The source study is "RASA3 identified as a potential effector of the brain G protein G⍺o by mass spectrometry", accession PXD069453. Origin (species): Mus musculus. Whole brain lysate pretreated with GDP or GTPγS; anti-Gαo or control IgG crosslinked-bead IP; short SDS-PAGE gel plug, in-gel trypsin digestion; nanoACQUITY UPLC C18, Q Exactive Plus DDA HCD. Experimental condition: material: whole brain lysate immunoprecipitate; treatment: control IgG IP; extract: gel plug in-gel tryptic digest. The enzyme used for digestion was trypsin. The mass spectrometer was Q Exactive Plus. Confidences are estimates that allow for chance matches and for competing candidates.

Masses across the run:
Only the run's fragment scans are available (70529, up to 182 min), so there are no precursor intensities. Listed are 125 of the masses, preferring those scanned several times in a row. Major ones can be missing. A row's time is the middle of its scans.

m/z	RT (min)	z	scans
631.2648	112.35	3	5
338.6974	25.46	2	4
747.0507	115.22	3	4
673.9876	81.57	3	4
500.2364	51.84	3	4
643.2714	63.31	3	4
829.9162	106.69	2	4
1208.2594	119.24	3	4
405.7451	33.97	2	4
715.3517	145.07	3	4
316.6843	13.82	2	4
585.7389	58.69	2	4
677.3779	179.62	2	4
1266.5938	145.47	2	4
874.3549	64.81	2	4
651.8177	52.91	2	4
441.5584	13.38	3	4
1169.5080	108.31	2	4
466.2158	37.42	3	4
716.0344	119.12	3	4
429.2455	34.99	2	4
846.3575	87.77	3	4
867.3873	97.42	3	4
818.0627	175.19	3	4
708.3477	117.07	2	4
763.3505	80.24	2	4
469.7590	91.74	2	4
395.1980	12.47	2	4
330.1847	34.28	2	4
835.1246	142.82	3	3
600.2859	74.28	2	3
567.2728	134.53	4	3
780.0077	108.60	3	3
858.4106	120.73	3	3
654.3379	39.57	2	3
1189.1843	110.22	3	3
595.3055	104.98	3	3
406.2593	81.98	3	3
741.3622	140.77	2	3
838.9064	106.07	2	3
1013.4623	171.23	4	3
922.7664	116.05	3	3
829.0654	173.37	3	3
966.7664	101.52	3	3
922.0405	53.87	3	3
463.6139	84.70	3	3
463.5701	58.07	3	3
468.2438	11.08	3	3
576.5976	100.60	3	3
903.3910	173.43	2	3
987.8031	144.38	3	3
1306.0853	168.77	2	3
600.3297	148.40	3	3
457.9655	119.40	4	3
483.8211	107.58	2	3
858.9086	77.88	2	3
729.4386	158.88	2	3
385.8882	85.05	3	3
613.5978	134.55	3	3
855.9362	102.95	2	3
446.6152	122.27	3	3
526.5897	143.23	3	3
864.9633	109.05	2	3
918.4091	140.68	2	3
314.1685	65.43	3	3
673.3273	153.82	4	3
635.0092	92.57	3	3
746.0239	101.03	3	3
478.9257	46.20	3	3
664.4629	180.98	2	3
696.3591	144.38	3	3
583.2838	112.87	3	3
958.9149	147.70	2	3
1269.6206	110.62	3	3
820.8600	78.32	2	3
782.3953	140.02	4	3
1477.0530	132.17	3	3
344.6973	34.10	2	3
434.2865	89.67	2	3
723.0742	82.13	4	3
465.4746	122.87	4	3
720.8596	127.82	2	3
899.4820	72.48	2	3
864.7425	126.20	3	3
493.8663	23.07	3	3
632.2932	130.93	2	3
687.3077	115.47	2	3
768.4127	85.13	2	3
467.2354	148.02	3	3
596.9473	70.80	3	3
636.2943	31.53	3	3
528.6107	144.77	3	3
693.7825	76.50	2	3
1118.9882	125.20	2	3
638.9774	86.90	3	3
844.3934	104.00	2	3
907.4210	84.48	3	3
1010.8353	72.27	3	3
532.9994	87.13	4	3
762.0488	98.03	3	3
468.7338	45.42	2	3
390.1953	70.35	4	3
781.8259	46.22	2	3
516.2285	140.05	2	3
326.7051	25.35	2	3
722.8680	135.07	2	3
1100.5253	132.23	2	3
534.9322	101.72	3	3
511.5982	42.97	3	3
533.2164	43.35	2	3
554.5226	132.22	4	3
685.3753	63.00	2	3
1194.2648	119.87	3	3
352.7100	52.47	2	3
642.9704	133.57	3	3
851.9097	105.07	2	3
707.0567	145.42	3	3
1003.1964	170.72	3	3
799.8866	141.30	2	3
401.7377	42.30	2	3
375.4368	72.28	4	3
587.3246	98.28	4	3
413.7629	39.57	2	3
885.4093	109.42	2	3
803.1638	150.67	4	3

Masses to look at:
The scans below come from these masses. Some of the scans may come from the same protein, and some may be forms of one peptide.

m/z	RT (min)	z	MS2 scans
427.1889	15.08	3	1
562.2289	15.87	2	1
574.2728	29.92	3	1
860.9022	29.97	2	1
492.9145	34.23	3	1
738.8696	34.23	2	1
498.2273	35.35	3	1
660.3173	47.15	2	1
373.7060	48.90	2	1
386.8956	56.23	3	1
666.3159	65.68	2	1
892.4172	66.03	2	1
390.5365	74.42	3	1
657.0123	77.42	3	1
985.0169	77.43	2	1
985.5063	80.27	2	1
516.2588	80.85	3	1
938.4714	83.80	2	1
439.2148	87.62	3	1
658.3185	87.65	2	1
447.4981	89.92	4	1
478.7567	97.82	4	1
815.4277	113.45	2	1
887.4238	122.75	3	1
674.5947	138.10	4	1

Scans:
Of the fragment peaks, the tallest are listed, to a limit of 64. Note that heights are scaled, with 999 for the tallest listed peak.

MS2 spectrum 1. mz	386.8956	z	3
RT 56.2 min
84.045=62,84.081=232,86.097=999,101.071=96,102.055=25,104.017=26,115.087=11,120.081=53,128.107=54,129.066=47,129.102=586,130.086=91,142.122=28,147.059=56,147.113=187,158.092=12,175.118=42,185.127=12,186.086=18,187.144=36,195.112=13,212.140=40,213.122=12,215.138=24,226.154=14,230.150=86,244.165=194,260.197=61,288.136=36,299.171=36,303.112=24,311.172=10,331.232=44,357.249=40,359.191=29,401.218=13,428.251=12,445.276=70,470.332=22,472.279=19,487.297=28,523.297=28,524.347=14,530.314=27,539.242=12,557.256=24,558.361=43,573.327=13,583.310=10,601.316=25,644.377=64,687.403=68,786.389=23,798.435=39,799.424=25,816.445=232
First choice: ITKEELNALK, probability 99%
Labelled peaks:
Imm-L/I 86.097
y1-H2O 129.102
Imm-K-NH3 84.081
y7 816.445
y1 147.113
y1-NH3 130.086
internal TK 230.150
y4 445.276
y6 687.403
Imm-E-H2O 84.045
y2 260.197
y3 331.232
y5 558.361
internal TK-H2O 212.140
y7-H2O 798.435
internal LNA 299.171
a2 187.144
internal TKE 359.191
y9²⁺ 523.297
Imm-E 102.055
y7-NH3 799.424
b5 601.316
b2 215.138
b4 472.279
internal NA 186.086
a5 573.327
internal AL 185.127
y4-NH3 428.251
internal NA-CO 158.092
b5-H2O 583.310

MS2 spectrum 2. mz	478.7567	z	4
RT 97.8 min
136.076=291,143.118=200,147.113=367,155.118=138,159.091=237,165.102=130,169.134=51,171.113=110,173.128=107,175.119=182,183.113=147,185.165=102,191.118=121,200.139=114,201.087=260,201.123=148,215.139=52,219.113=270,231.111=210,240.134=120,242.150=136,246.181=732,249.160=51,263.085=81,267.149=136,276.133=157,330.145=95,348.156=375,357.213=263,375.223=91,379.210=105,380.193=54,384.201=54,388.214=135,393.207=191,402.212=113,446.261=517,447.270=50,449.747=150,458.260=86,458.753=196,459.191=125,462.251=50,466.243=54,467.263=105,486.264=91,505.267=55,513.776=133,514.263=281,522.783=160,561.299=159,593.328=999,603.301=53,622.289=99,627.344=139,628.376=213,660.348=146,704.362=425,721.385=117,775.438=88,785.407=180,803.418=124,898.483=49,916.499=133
First choice: EKHAHSILQFQFAEVK, probability 99%
Labelled peaks:
y5 593.328
y2 246.181
y4 446.261
y6-NH3 704.362
internal FAE 348.156
y1 147.113
internal FA 219.113
y3-H2O 357.213
internal AE 201.087
b8²⁺ 458.753
b7-H2O²⁺ 393.207
b7-H2O 785.407
b9²⁺ 522.783
internal QF 276.133
b8-H2O²⁺ 449.747
internal SI 201.123
internal SI-H2O 183.113
b11²⁺ 660.348
internal LQ 242.150
b8 916.499
b9-H2O²⁺ 513.776
b7 803.418
internal FA-CO 191.118
b2-H2O 240.134
y6 721.385
b7²⁺ 402.212
internal SI-CO 173.128
internal FAE-H2O 330.145
y3 375.223
b4 466.243
b5 603.301
b8-H2O 898.483

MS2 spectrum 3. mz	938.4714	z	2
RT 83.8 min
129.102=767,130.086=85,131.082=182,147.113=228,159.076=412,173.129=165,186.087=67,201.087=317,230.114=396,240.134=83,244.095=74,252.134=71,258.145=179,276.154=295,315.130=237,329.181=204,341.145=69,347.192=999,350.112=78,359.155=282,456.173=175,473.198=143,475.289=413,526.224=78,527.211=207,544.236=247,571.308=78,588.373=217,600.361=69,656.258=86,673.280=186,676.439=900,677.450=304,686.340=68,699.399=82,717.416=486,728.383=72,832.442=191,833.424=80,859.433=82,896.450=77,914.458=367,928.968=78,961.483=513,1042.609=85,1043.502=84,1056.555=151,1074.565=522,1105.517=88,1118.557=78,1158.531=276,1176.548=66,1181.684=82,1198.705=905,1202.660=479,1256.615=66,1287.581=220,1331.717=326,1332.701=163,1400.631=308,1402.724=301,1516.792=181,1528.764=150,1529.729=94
First choice: SAAENAEKIEDELKAEK at M+1, probability 99%
Labelled peaks:
y3 347.192
y1-H2O 129.102
y9 1074.565
y8 961.483
y6 717.416
y10 1202.660
y4 475.289
b2 159.076
b3 230.114
b9 914.458
y11 1331.717
internal AE 201.087
y12 1402.724
y2 276.154
b4 359.155
b11 1158.531
b6 544.236
internal AEN 315.130
y1 147.113
b12 1287.581
y5 588.373
b6-NH3 527.211
y3-H2O 329.181
y7 832.442
b7 673.280
a2 131.082
y13 1516.792
y2-H2O 258.145
b5-NH3 456.173
y9-H2O 1056.555
b14 1528.764
b5 473.198
b7-NH3 656.258
y1-NH3 130.086
b10 1043.502
y6-H2O 699.399
precursor-H2O²⁺ 928.968
b6-H2O 526.224
b9-H2O 896.450
internal EN 244.095
b4-H2O 341.145
internal NA 186.087

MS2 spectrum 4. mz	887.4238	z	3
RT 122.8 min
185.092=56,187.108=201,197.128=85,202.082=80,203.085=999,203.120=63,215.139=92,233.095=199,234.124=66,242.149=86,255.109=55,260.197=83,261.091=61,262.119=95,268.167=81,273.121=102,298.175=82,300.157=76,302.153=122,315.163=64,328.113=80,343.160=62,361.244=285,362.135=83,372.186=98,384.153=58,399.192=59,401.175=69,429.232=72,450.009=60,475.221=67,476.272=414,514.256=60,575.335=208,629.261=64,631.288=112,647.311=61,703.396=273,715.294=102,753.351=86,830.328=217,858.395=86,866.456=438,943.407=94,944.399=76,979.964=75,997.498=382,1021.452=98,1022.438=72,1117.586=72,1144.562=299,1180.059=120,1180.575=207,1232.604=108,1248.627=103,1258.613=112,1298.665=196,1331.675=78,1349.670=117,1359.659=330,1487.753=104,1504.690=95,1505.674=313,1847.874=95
First choice: AMVSNAQLDNEKTNFMYQVDTLK, probability 99%
Labelled peaks:
b2 203.085
y7 866.456
y4 476.272
y8 997.498
y11 1359.659
y9 1144.562
y3 361.244
y6 703.396
y5 575.335
internal VS 187.108
b3 302.153
y20²⁺ 1180.059
y10 1258.613
y12 1487.753
internal SNA 273.121
internal NEK 372.186
internal NF 262.119
internal TL 215.139
internal QL 242.149
internal TL-H2O 197.128
y2 260.197
internal SN 202.082
internal VDTL 429.232
internal SNAQ 401.175
internal NF-CO 234.124
internal LDN 343.160
internal SNA-H2O 255.109

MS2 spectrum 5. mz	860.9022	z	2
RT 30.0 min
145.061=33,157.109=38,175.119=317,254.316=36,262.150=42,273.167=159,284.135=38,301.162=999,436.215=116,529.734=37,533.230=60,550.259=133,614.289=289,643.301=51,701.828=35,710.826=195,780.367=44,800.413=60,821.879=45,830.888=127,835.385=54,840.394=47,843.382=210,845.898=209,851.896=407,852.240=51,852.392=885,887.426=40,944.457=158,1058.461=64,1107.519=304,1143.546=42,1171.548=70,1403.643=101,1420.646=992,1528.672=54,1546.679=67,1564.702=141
First choice: SGRPSEYGSHLNSSSR, probability 99%
Labelled peaks:
b3 301.162
y13 1420.646
precursor-NH3²⁺ 852.392
precursor-H2O²⁺ 851.896
y1 175.119
y10 1107.519
b6 614.289
y13²⁺ 710.826
a3 273.167
y9 944.457
y5 550.259
y4 436.215
b11 1171.548
b15 1546.679
b10 1058.461
y5-NH3 533.230
b15-H2O 1528.672
b12²⁺ 643.301
y14-NH3²⁺ 780.367
a11 1143.546
y2 262.150
y8 887.426
y1-H2O 157.109
b3-NH3 284.135
b10²⁺ 529.734
y13-H2O²⁺ 701.828
b2 145.061

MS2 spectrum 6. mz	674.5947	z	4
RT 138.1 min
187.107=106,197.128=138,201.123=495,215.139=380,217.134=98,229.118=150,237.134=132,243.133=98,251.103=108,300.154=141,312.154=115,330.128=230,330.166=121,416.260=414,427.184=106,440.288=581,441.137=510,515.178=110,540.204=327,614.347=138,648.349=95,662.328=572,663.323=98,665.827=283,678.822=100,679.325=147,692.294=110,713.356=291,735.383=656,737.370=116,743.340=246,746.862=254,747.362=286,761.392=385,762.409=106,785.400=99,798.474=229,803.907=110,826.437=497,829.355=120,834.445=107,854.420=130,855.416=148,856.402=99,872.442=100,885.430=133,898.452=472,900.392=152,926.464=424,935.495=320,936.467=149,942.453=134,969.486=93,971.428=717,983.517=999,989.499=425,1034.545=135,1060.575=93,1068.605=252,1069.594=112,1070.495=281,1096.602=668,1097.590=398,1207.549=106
First choice: LDLLRAEDGILENGTDAHVMDLQR at M+1, probability 99%
Labelled peaks:
b9 983.517
b10 1096.602
y5 662.328
a2 201.123
y7 898.452
y3 416.260
y6 761.392
y20³⁺ 747.362
a10 1068.605
y13²⁺ 743.340
b2 229.118
y12²⁺ iso1 679.325
y7³⁺ 300.154
y17²⁺ 942.453
b16-H2O²⁺ 854.420
y12²⁺ 678.822
y8 969.486

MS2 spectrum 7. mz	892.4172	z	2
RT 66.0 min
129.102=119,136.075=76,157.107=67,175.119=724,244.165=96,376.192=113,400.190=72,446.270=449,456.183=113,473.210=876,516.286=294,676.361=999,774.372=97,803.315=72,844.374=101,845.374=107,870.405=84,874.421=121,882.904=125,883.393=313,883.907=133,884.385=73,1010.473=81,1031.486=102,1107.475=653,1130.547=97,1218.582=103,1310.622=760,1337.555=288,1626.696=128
First choice: RGSGDTSISMDTEASIR at M+1, probability 90%
Labelled peaks:
y6 676.361
b5 473.210
y12 1310.622
y1 175.119
b11 1107.475
y4 446.270
precursor-NH3²⁺ 883.393
b13 1337.555
precursor-H2O²⁺ 882.904
b5-NH3 456.183
b9-NH3 iso1 845.374
b9-NH3 844.374
b8 774.372
y1-H2O 157.107

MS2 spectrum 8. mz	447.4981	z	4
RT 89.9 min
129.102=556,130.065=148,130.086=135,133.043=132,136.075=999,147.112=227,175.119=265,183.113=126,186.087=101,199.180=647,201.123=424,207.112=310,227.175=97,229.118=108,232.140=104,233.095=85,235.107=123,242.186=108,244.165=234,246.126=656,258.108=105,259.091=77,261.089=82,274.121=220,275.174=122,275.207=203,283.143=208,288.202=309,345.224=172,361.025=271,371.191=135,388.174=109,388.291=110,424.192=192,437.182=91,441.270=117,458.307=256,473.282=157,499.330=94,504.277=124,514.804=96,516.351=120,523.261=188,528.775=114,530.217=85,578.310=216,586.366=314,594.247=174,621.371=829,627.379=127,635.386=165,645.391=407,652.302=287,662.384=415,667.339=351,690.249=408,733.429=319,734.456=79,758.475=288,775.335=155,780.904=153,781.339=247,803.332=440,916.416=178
First choice: LIDEREC(+57.02)LLEQIKK, probability 99%
Labelled peaks:
a2 199.180
y1-H2O 129.102
y5 645.391
y6 758.475
y1 147.112
y2 275.207
b7 916.416
y12²⁺ 780.904
y1-NH3 130.086
Imm-C(cam) 133.043
y5-H2O 627.379
y4 516.351
y3 388.291
b2 227.175

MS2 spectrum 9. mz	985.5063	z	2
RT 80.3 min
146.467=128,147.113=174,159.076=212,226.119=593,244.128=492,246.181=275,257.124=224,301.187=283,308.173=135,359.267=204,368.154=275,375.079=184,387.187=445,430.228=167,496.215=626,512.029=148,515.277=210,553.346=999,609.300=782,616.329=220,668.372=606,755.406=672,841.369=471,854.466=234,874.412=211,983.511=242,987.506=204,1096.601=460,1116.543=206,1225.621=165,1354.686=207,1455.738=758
First choice: SALDKTEELEVSN(+0.98)GHLVK, probability 99%
Labelled peaks:
y5 553.346
y13 1455.738
y7 755.406
y6 668.372
internal DK 244.128
y10 1096.601
b4 387.187
y2 246.181
y9 983.511
y8 854.466
b6 616.329
b2 159.076
b8 874.412
b5 515.277
y12 1354.686
b10 1116.543
y3 359.267
b9 987.506
y1 147.113
y11 1225.621
internal GHL 308.173

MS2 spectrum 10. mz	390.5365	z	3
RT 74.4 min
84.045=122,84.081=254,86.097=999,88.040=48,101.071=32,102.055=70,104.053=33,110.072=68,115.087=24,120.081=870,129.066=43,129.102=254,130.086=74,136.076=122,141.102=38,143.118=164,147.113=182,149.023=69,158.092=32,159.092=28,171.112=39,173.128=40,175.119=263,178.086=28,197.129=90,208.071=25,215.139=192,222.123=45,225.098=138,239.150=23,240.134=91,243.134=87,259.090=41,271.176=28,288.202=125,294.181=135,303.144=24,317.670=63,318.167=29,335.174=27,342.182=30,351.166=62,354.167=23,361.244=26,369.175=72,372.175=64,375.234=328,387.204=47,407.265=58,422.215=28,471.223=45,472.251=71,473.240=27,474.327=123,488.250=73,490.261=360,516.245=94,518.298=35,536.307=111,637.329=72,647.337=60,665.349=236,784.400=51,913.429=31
First choice: QKEFFDSIR, probability 99%
Labelled peaks:
Imm-L/I 86.097
b2-H2O²⁺ 120.081
y4 490.261
y3 375.234
y1 175.119
Imm-K-NH3 84.081
y2 288.202
Imm-E-H2O 84.045
b4-NH3 516.245
b2-NH3 240.134
y5 637.329
b3-NH3 369.175
y4-H2O 472.251
Imm-E 102.055
y6 784.400
Imm-D 88.040
y1-NH3 158.092
a1 101.071
y2-NH3 271.176
b2-H2O 239.150

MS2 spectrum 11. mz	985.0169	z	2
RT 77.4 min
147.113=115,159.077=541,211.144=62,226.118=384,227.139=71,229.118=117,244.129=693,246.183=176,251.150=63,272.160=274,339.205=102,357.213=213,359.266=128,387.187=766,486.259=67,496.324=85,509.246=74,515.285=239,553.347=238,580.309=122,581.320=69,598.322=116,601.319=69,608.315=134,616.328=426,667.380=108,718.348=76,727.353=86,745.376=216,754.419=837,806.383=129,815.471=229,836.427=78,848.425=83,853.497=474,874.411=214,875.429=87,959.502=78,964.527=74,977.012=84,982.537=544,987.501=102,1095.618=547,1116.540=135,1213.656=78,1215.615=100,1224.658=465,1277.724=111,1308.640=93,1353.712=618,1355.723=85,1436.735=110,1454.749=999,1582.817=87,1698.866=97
Relative to scan 9, the neutral mass is about 0.98 Da lighter. The peaks in common include scan 9's b6, b8, b9, b10, y1, y2, y3 and y5. Moved by the same mass: scan 9's y6 to 667.380, y7 to 754.419, y8 to 853.497, y9 to 982.537, y10 to 1095.618.
First choice: SALDKTEELEVSNGHLVK, probability 99%
Labelled peaks:
y13 1454.749
y7 754.419
b4 387.187
internal DK 244.129
y12 1353.712
y10 1095.618
y9 982.537
b2 159.077
y8 853.497
y11 1224.658
b6 616.328
b3 272.160
b5 515.285
y5 553.347
b7 745.376
b8 874.411
internal LDK 357.213
y2 246.183
b10 1116.540
b11²⁺ 608.315
y3 359.266
internal LD 229.118
b6-H2O 598.322
y1 147.113
y13-H2O 1436.735
y6 667.380
b9 987.501
b11 1215.615
y14 1582.817
b7-H2O 727.353
y4 496.324
a9 959.502
y9-H2O 964.527
internal HL 251.150

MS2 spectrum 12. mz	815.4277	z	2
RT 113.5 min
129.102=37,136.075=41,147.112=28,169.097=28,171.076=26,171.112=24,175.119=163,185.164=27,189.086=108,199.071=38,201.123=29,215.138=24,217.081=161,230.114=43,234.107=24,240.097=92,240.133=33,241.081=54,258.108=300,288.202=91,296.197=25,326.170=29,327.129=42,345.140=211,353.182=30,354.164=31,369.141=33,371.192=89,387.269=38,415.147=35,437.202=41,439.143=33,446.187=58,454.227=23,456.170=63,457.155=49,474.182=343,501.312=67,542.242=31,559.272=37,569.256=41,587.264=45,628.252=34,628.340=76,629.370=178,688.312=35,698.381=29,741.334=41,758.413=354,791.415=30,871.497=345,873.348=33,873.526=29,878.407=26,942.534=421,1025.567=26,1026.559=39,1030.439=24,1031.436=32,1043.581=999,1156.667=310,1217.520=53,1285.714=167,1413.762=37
First choice: SEQEITALEQNVIR, probability 99%
Labelled peaks:
y9 1043.581
y8 942.534
y6 758.413
y7 871.497
b4 474.182
y10 1156.667
internal EQ 258.108
b3 345.140
y5 629.370
y11 1285.714
y1 175.119
b2 217.081
a2 189.086
internal EQ-H2O 240.097
y2 288.202
internal QEI 371.192
y4 501.312
b4-H2O 456.170
a4 446.187
b4-NH3 457.155
b5 587.264
internal EQ-CO 230.114
b3-H2O 327.129
b7-H2O 741.334
b5-H2O 569.256
y9-NH3 1026.559
b2-H2O 199.071
y3 387.269
a5 559.272
y12 1413.762
b6 688.312
internal QEI-H2O 353.182
y12-H2O²⁺ 698.381
y9-H2O 1025.567
internal IT 215.138

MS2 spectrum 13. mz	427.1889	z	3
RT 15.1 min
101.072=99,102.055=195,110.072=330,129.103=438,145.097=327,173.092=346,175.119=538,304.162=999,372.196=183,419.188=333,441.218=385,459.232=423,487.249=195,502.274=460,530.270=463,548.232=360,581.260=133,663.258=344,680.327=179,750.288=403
First choice: RNTSASDEDER, probability 99%
Labelled peaks:
y2 304.162
y1 175.119
b5 530.270
a5 502.274
b4 459.232
y6 750.288
b4-H2O 441.218
y4 548.232
y5 663.258
y3 419.188
Imm-E 102.055
b3 372.196

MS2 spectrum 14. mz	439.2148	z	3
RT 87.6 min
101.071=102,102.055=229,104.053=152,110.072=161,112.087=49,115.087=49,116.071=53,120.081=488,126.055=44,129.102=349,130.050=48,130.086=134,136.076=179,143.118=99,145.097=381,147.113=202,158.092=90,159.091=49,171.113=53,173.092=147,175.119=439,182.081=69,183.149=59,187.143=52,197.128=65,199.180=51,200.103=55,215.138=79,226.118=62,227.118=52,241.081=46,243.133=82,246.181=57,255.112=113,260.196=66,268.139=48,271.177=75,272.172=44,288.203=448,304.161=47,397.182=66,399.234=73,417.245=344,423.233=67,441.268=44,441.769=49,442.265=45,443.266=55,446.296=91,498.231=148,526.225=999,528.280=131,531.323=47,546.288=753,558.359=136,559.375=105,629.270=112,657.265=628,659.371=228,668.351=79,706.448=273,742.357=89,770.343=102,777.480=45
First choice: (-17.03)-QREEMLEEIR, probability 99%
Labelled peaks:
b4 526.225
y4 546.288
b5 657.265
y2 288.203
y1 175.119
y3 417.245
Imm-E 102.055
y5 659.371
Imm-M 104.053
a4 498.231
y4-H2O 528.280
a5 629.270
b6 770.343
Imm-Q 101.071
y1-NH3 158.092
a6 742.357
internal LE 243.133
internal LE-CO 215.138
y2-NH3 271.177
y3-H2O 399.234
b3 397.182
Imm-R-NH3 112.087
b2 268.139

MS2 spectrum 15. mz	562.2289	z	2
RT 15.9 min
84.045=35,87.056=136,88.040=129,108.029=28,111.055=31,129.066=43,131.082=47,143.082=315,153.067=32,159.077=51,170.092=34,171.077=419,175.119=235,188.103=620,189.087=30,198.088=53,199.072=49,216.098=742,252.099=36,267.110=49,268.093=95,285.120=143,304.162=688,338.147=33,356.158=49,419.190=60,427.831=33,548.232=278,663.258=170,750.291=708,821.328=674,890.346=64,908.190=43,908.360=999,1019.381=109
Relative to scan 13, this peptide measures about 156.10 Da lighter. Shared peaks include that scan's y1, y2, y3, y4, y5 and y6. Moved by the same mass: scan 13's b3 to 216.098 (b2 here).
First choice: NTSASDEDER, probability 99%
Labelled peaks:
y8 908.360
b2 216.098
y6 750.291
y2 304.162
y7 821.328
a2 188.103
internal TS-H2O 171.077
y4 548.232
y1 175.119
y5 663.258
b3-H2O 285.120
a1 87.056
Imm-D 88.040
y8-H2O 890.346
y3 419.190
b2-H2O 198.088
internal SA 159.077
b4-H2O 356.158
b2-NH3 199.072
internal SA-CO 131.082
Imm-E-H2O 84.045
internal TS 189.087

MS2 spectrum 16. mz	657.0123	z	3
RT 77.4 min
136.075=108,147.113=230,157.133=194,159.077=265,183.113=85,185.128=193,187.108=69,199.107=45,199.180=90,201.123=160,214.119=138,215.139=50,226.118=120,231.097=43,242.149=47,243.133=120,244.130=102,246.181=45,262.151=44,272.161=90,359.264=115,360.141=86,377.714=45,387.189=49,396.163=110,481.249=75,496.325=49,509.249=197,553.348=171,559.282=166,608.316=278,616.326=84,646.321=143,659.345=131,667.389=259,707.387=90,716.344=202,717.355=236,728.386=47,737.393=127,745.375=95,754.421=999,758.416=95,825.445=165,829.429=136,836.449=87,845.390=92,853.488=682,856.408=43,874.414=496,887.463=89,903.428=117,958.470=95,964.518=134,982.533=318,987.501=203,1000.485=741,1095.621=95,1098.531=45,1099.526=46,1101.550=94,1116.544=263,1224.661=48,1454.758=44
The same neutral mass as scan 11, in a different charge state and at about the same time. Recurring here: scan 11's y5, y6, y7, y8, y9, y10, y11 and y13.
First choice: SALDKTEELEVSNGHLVK, probability 99%
Labelled peaks:
y7 754.421
y8 853.488
b8 874.414
y9 982.533
b11²⁺ 608.316
b2 159.077
b10 1116.544
y6 667.389
y1 147.113
b9 987.501
y5 553.348
y9-H2O 964.518
y7-NH3 737.393
internal EL 243.133
y3 359.264
internal SNGH 396.163
internal DK 244.130
b7 745.375
y10 1095.621
b3 272.161
internal TEE 360.141
b6 616.326
internal VS 187.108
internal EL-CO 215.139
b4 387.189
y4 496.325
y11 1224.661
b10-NH3 1099.526
b10-H2O 1098.531
y2 246.181
y7²⁺ 377.714
y13 1454.758
internal TE 231.097
b8-H2O 856.408
Likely also present: ALQPWASPAESR (2+), giving b2 185.128, y2 262.151, y5 559.282, y7 717.355, y8 903.428, y9 1000.485

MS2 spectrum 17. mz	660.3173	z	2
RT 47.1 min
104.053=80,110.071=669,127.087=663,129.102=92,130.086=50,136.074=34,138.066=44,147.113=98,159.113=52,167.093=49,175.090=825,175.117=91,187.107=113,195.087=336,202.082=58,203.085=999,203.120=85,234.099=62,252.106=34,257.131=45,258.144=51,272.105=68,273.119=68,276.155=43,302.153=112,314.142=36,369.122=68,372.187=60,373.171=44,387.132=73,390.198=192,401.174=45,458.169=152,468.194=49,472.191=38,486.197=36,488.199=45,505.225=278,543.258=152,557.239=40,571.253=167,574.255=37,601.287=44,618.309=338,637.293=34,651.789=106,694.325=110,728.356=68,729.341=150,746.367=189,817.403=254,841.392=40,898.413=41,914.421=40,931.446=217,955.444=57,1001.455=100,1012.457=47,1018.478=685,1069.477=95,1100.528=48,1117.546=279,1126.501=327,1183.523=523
First choice: AMVSNAQLDNEK, probability 99%
Labelled peaks:
b2 203.085
a2 175.090
y9 1018.478
y5 618.309
y10 1117.546
y4 505.225
y7 817.403
y8 931.446
y3 390.198
y6 746.367
y6-NH3 729.341
internal VS 187.107
b3 302.153
y9-NH3 1001.455
y1 147.113
y1-H2O 129.102
Imm-M 104.053
y6-H2O 728.356
internal SNA 273.119
y3-H2O 372.187
internal SN 202.082
internal VS-CO 159.113
y2-H2O 258.144
y1-NH3 130.086
y10-NH3 1100.528
y4-NH3 488.199
internal SNAQ 401.174
y5-NH3 601.287
y3-NH3 373.171
y2 276.155
y8-NH3 914.421
b6-NH3 557.239
b5-NH3 486.197

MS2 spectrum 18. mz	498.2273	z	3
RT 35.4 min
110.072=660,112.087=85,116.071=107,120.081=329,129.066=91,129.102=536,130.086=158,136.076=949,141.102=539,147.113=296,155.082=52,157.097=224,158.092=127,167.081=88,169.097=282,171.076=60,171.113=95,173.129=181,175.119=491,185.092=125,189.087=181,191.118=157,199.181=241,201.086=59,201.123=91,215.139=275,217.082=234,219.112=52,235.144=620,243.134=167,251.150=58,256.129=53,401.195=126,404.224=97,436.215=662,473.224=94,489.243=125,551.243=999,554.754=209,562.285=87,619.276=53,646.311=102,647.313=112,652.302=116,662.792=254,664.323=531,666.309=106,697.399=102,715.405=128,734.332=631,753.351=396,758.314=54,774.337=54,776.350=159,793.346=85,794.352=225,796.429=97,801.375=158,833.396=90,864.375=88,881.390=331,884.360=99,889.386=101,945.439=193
First choice: APSEYGSHLN(+0.98)SSSR, probability 99%
Labelled peaks:
y5 551.243
Imm-Y 136.076
y4 436.215
Imm-H 110.072
a2 141.102
y6 664.323
y1 175.119
b2 169.097
y12²⁺ 662.792
internal SE 217.082
internal PS-CO 157.097
y10²⁺ 554.754
y9 945.439
internal SE-CO 189.087
y1-NH3 158.092
y7²⁺ 401.195
internal PS 185.092
y6-H2O 646.311
y9²⁺ 473.224
internal PS-H2O 167.081
Imm-R-NH3 112.087
internal HL 251.150
y11²⁺ 619.276
b3 256.129

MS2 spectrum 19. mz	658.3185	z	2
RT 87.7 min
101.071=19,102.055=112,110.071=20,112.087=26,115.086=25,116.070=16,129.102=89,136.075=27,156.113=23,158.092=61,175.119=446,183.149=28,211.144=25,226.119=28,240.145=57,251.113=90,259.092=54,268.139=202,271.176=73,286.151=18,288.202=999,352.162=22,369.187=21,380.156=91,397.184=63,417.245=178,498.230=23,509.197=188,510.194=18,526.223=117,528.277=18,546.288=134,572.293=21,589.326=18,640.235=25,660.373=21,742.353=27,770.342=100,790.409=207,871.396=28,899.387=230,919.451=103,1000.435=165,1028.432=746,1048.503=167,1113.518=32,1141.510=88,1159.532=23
The same neutral mass as scan 14, at another charge and at about the same time. Recurring here: that scan's b2, b3, b4, b6, y1, y2, y3 and y4.
First choice: (-17.03)-QREEMLEEIR, probability 99%
Labelled peaks:
y2 288.202
b8 1028.432
y1 175.119
b7 899.387
y6 790.409
b2 268.139
b4-NH3 509.197
y3 417.245
y8 1048.503
a8 1000.435
y4 546.288
b4 526.223
Imm-E 102.055
y7 919.451
b6 770.342
b3-NH3 380.156
b2-NH3 251.113
b9 1141.510
y2-NH3 271.176
b3 397.184
y1-NH3 158.092
a2 240.145
internal EE 259.092
a9 1113.518
a7 871.396
a6 742.353
Imm-R-NH3 112.087
b5-NH3 640.235
a4 498.230
a3 369.187
Imm-Q 101.071
y4-H2O 528.277
internal RE 286.151

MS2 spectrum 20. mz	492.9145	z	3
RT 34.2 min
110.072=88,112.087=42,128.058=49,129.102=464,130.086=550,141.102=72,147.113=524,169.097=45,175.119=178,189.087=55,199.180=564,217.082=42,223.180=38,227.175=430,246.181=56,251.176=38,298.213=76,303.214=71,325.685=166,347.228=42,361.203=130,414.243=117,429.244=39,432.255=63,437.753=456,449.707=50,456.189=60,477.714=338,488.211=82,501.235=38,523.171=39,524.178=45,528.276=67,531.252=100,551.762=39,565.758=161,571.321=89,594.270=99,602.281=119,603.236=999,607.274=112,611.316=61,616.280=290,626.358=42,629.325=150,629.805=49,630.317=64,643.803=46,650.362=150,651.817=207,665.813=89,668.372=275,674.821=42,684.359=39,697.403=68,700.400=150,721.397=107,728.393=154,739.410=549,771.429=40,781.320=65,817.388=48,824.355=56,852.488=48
First choice: SERDDLREETVK, probability 99%
Labelled peaks:
b5 603.236
y1-NH3 130.086
y1 147.113
y1-H2O 129.102
y7²⁺ 437.753
b10²⁺ 616.280
b9²⁺ 565.758
b10-H2O²⁺ 607.274
b11²⁺ 665.813
b4 488.211
internal LREE 528.276
y2 246.181
a2 189.087
y3 347.228
b2 217.082
Imm-R-NH3 112.087
y7-NH3²⁺ 429.244
b8²⁺ 501.235

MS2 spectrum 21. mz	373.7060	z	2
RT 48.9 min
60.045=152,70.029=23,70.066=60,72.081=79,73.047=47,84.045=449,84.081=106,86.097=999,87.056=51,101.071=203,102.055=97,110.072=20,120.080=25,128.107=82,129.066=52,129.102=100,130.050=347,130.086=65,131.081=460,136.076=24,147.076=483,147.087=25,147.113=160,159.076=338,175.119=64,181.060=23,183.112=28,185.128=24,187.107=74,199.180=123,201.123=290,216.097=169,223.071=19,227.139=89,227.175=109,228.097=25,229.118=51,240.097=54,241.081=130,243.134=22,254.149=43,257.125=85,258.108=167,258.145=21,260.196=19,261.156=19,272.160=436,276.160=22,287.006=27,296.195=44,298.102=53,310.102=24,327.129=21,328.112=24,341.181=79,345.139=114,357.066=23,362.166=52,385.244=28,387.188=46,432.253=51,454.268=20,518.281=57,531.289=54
First choice: SALLSQQ, probability 70%
Labelled peaks:
Imm-L/I 86.097
y1 147.076
a2 131.081
Imm-Q-NH3 84.045
b3 272.160
y1-NH3 130.050
b2 159.076
internal LS 201.123
Imm-Q 101.071
internal SQ 216.097
y2-NH3 258.108
a1 60.045
internal LL-CO 199.180
y3-NH3 345.139
internal LL 227.175
y2-H2O 257.125
y3 362.166
y1-H2O 129.066
b3-H2O 254.149
b4 385.244
internal LS-H2O 183.112
internal AL 185.128
b5-H2O 454.268

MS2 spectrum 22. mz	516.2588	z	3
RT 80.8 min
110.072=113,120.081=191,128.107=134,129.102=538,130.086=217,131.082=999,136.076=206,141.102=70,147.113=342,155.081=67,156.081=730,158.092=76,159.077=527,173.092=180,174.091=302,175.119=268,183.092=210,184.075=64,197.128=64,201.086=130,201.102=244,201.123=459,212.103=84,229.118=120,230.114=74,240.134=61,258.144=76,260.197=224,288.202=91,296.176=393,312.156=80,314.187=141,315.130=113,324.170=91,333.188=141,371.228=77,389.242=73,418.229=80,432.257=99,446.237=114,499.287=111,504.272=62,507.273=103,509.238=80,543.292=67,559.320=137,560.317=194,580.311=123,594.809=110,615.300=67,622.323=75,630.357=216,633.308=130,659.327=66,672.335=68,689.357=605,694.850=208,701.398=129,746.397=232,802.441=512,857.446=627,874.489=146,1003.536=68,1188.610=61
First choice: SAAENAEKIEDELK, probability 99%
Labelled peaks:
a2 131.082
y1-H2O 129.102
b2 159.077
y1 147.113
y6 746.397
y2 260.197
y1-NH3 130.086
y12²⁺ 694.850
y7 874.489
y5 633.308
internal AEN 315.130
y10²⁺ 594.809
b3-H2O 212.103
y3-H2O 371.228
b3 230.114
y3 389.242
y8 1003.536
y5-H2O 615.300
y11²⁺ 659.327
y4 504.272
y10 1188.610

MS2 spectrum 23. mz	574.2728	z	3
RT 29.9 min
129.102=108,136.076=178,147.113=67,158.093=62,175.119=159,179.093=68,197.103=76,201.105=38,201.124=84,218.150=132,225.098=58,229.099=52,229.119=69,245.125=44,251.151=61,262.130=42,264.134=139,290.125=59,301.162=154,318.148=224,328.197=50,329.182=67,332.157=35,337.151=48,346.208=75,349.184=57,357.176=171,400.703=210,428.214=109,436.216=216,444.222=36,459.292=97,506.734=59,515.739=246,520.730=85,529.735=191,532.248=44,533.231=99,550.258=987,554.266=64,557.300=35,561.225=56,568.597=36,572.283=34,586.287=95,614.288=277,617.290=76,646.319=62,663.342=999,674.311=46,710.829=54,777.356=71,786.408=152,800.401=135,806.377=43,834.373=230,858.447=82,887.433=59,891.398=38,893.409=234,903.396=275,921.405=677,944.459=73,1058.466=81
Same neutral mass as scan 5, in a different charge state and at about the same time. Recurring here: that scan's b10, b10²⁺, y1, y4, y5, y8, y9 and y13²⁺.
First choice: SGRPSEYGSHLNSSSR, probability 99%
Labelled peaks:
y6 663.342
y5 550.258
b9 921.405
b6 614.288
b9-H2O 903.396
a9 893.409
b8 834.373
y4 436.216
y7²⁺ 400.703
b10²⁺ 529.735
Imm-Y 136.076
y1 175.119
b3 301.162
y7 800.401
y5-NH3 533.231
b10-H2O²⁺ 520.730
b10 1058.466
internal SH-CO 197.103
y9 944.459
b7 777.356
y10²⁺ 554.266
y6-NH3 646.319
y1-NH3 158.093
internal HL 251.151
y8 887.433
internal SH 225.098
y3 349.184
y13²⁺ 710.829
y5-H2O 532.248
y2-NH3 245.125
a8 806.377
y8²⁺ 444.222
precursor-NH3³⁺ 568.597
y3-NH3 332.157

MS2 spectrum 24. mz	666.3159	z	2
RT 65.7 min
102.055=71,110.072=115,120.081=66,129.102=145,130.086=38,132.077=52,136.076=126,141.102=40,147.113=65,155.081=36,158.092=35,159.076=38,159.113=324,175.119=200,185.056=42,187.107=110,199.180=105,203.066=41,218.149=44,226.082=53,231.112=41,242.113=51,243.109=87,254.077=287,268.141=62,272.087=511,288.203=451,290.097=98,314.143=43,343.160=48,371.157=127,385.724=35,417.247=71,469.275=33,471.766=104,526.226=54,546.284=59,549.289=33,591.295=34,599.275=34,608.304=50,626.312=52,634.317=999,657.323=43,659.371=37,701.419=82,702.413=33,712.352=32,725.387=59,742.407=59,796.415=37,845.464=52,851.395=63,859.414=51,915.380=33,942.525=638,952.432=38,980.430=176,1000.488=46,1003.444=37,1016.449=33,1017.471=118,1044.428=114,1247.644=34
Against scan 14, the neutral mass is about 15.99 Da heavier. The peaks in common include scan 14's b2, b4, y1, y2, y3, y4 and y5.
First choice: (-17.03)-QREEM(+15.99)LEEIR, probability 99%
Labelled peaks:
precursor-CH4SO²⁺ 634.317
y2 288.203
y1 175.119
b8-CH4SO 980.430
b8 1044.428
Imm-E 102.055
y3 417.247
b2 268.141
y6-CH4SO 742.407
y4 546.284
b4 526.226
y8-CH4SO 1000.488
y5 659.371
y1-NH3 158.092
b7 915.380

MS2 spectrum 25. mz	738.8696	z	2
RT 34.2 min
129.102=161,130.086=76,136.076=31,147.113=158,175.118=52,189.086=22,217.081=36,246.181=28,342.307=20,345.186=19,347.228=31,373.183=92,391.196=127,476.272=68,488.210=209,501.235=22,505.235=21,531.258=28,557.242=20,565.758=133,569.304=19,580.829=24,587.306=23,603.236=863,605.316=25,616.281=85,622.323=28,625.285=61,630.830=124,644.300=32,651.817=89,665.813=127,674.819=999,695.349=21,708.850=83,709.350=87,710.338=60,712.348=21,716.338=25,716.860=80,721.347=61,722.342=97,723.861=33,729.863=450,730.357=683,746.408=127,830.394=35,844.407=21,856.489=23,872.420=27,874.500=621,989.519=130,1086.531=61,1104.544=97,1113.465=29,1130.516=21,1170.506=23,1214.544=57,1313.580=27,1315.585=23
The same neutral mass as scan 20, at another charge and at about the same time. The peaks in common include scan 20's b5, b8²⁺, b9²⁺, b10²⁺, b11²⁺, y1, y2 and y3.
First choice: SERDDLREETVK, probability 99%
Labelled peaks:
b5 603.236
precursor-NH3²⁺ 730.357
y7 874.500
precursor-H2O²⁺ 729.863
b4 488.210
y1-H2O 129.102
y1 147.113
b9²⁺ 565.758
y8 989.519
b11²⁺ 665.813
y10²⁺ 630.830
y9 1104.544
b3 373.183
b10²⁺ 616.281
y1-NH3 130.086
y4 476.272
y9-H2O 1086.531
b2 217.081
y3 347.228
y10-NH3²⁺ 622.323
y2 246.181
b7 872.420
y5 605.316
y5-H2O 587.306
y7-H2O 856.489
a2 189.086
b8²⁺ 501.235
y11²⁺ 695.349
b9 1130.516
b9-NH3²⁺ 557.242
a3 345.186

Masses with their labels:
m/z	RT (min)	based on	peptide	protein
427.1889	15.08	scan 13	RNTSASDEDER	Lrrfip1 (or a close relative)
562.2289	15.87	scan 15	NTSASDEDER	Lrrfip1 (or a close relative)
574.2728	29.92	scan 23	SGRPSEYGSHLNSSSR	a variant or close relative of Lrrfip1
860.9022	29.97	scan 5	SGRPSEYGSHLNSSSR	a variant or close relative of Lrrfip1
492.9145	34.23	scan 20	SERDDLREETVK	Lrrfip1 (or a close relative)
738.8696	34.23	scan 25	SERDDLREETVK	Lrrfip1 (or a close relative)
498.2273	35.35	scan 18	APSEYGSHLN(+0.98)SSSR	Lrrfip1 (or a close relative)
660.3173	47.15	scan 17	AMVSNAQLDNEK	Lrrfip1 (or a close relative)
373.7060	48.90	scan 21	SALLSQQ (uncertain)	Lrrfip1 (or a close relative), if the peptide is right
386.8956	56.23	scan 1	ITKEELNALK	Lrrfip1 (or a close relative)
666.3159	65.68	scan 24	(-17.03)-QREEM(+15.99)LEEIR	Lrrfip1 (or a close relative)
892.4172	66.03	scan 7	RGSGDTSISMDTEASIR at M+1	Lrrfip1 (or a close relative)
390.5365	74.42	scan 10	QKEFFDSIR	Lrrfip1 (or a close relative)
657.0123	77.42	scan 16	SALDKTEELEVSNGHLVK	Lrrfip1 (or a close relative)
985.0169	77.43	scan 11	SALDKTEELEVSNGHLVK	Lrrfip1 (or a close relative)
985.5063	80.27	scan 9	SALDKTEELEVSN(+0.98)GHLVK	Lrrfip1 (or a close relative)
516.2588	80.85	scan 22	SAAENAEKIEDELK	Lrrfip1 (or a close relative)
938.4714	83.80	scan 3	SAAENAEKIEDELKAEK at M+1	Lrrfip1 (or a close relative)
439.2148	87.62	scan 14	(-17.03)-QREEMLEEIR	Lrrfip1 (or a close relative)
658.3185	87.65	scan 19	(-17.03)-QREEMLEEIR	Lrrfip1 (or a close relative)
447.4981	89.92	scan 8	LIDEREC(+57.02)LLEQIKK	Lrrfip1 (or a close relative)
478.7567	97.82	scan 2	EKHAHSILQFQFAEVK	Lrrfip1 (or a close relative)
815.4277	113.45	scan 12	SEQEITALEQNVIR	Lrrfip1 (or a close relative)
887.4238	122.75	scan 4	AMVSNAQLDNEKTNFMYQVDTLK	Lrrfip1 (or a close relative)
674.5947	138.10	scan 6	LDLLRAEDGILENGTDAHVMDLQR at M+1	Lrrfip1 (or a close relative)

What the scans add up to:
- Scans 1, 2, 3, 4, 5, 6, 7, 8, 9, 10, 11, 12, 13, 14, 15, 16, 17, 18, 19, 20, 22, 23, 24 and 25: 18 peptides of Isoform 2 of Leucine-rich repeat flightless-interacting protein 1 (Lrrfip1, Q3UZ39-2) or of its close relatives. Scan 21 may belong here too.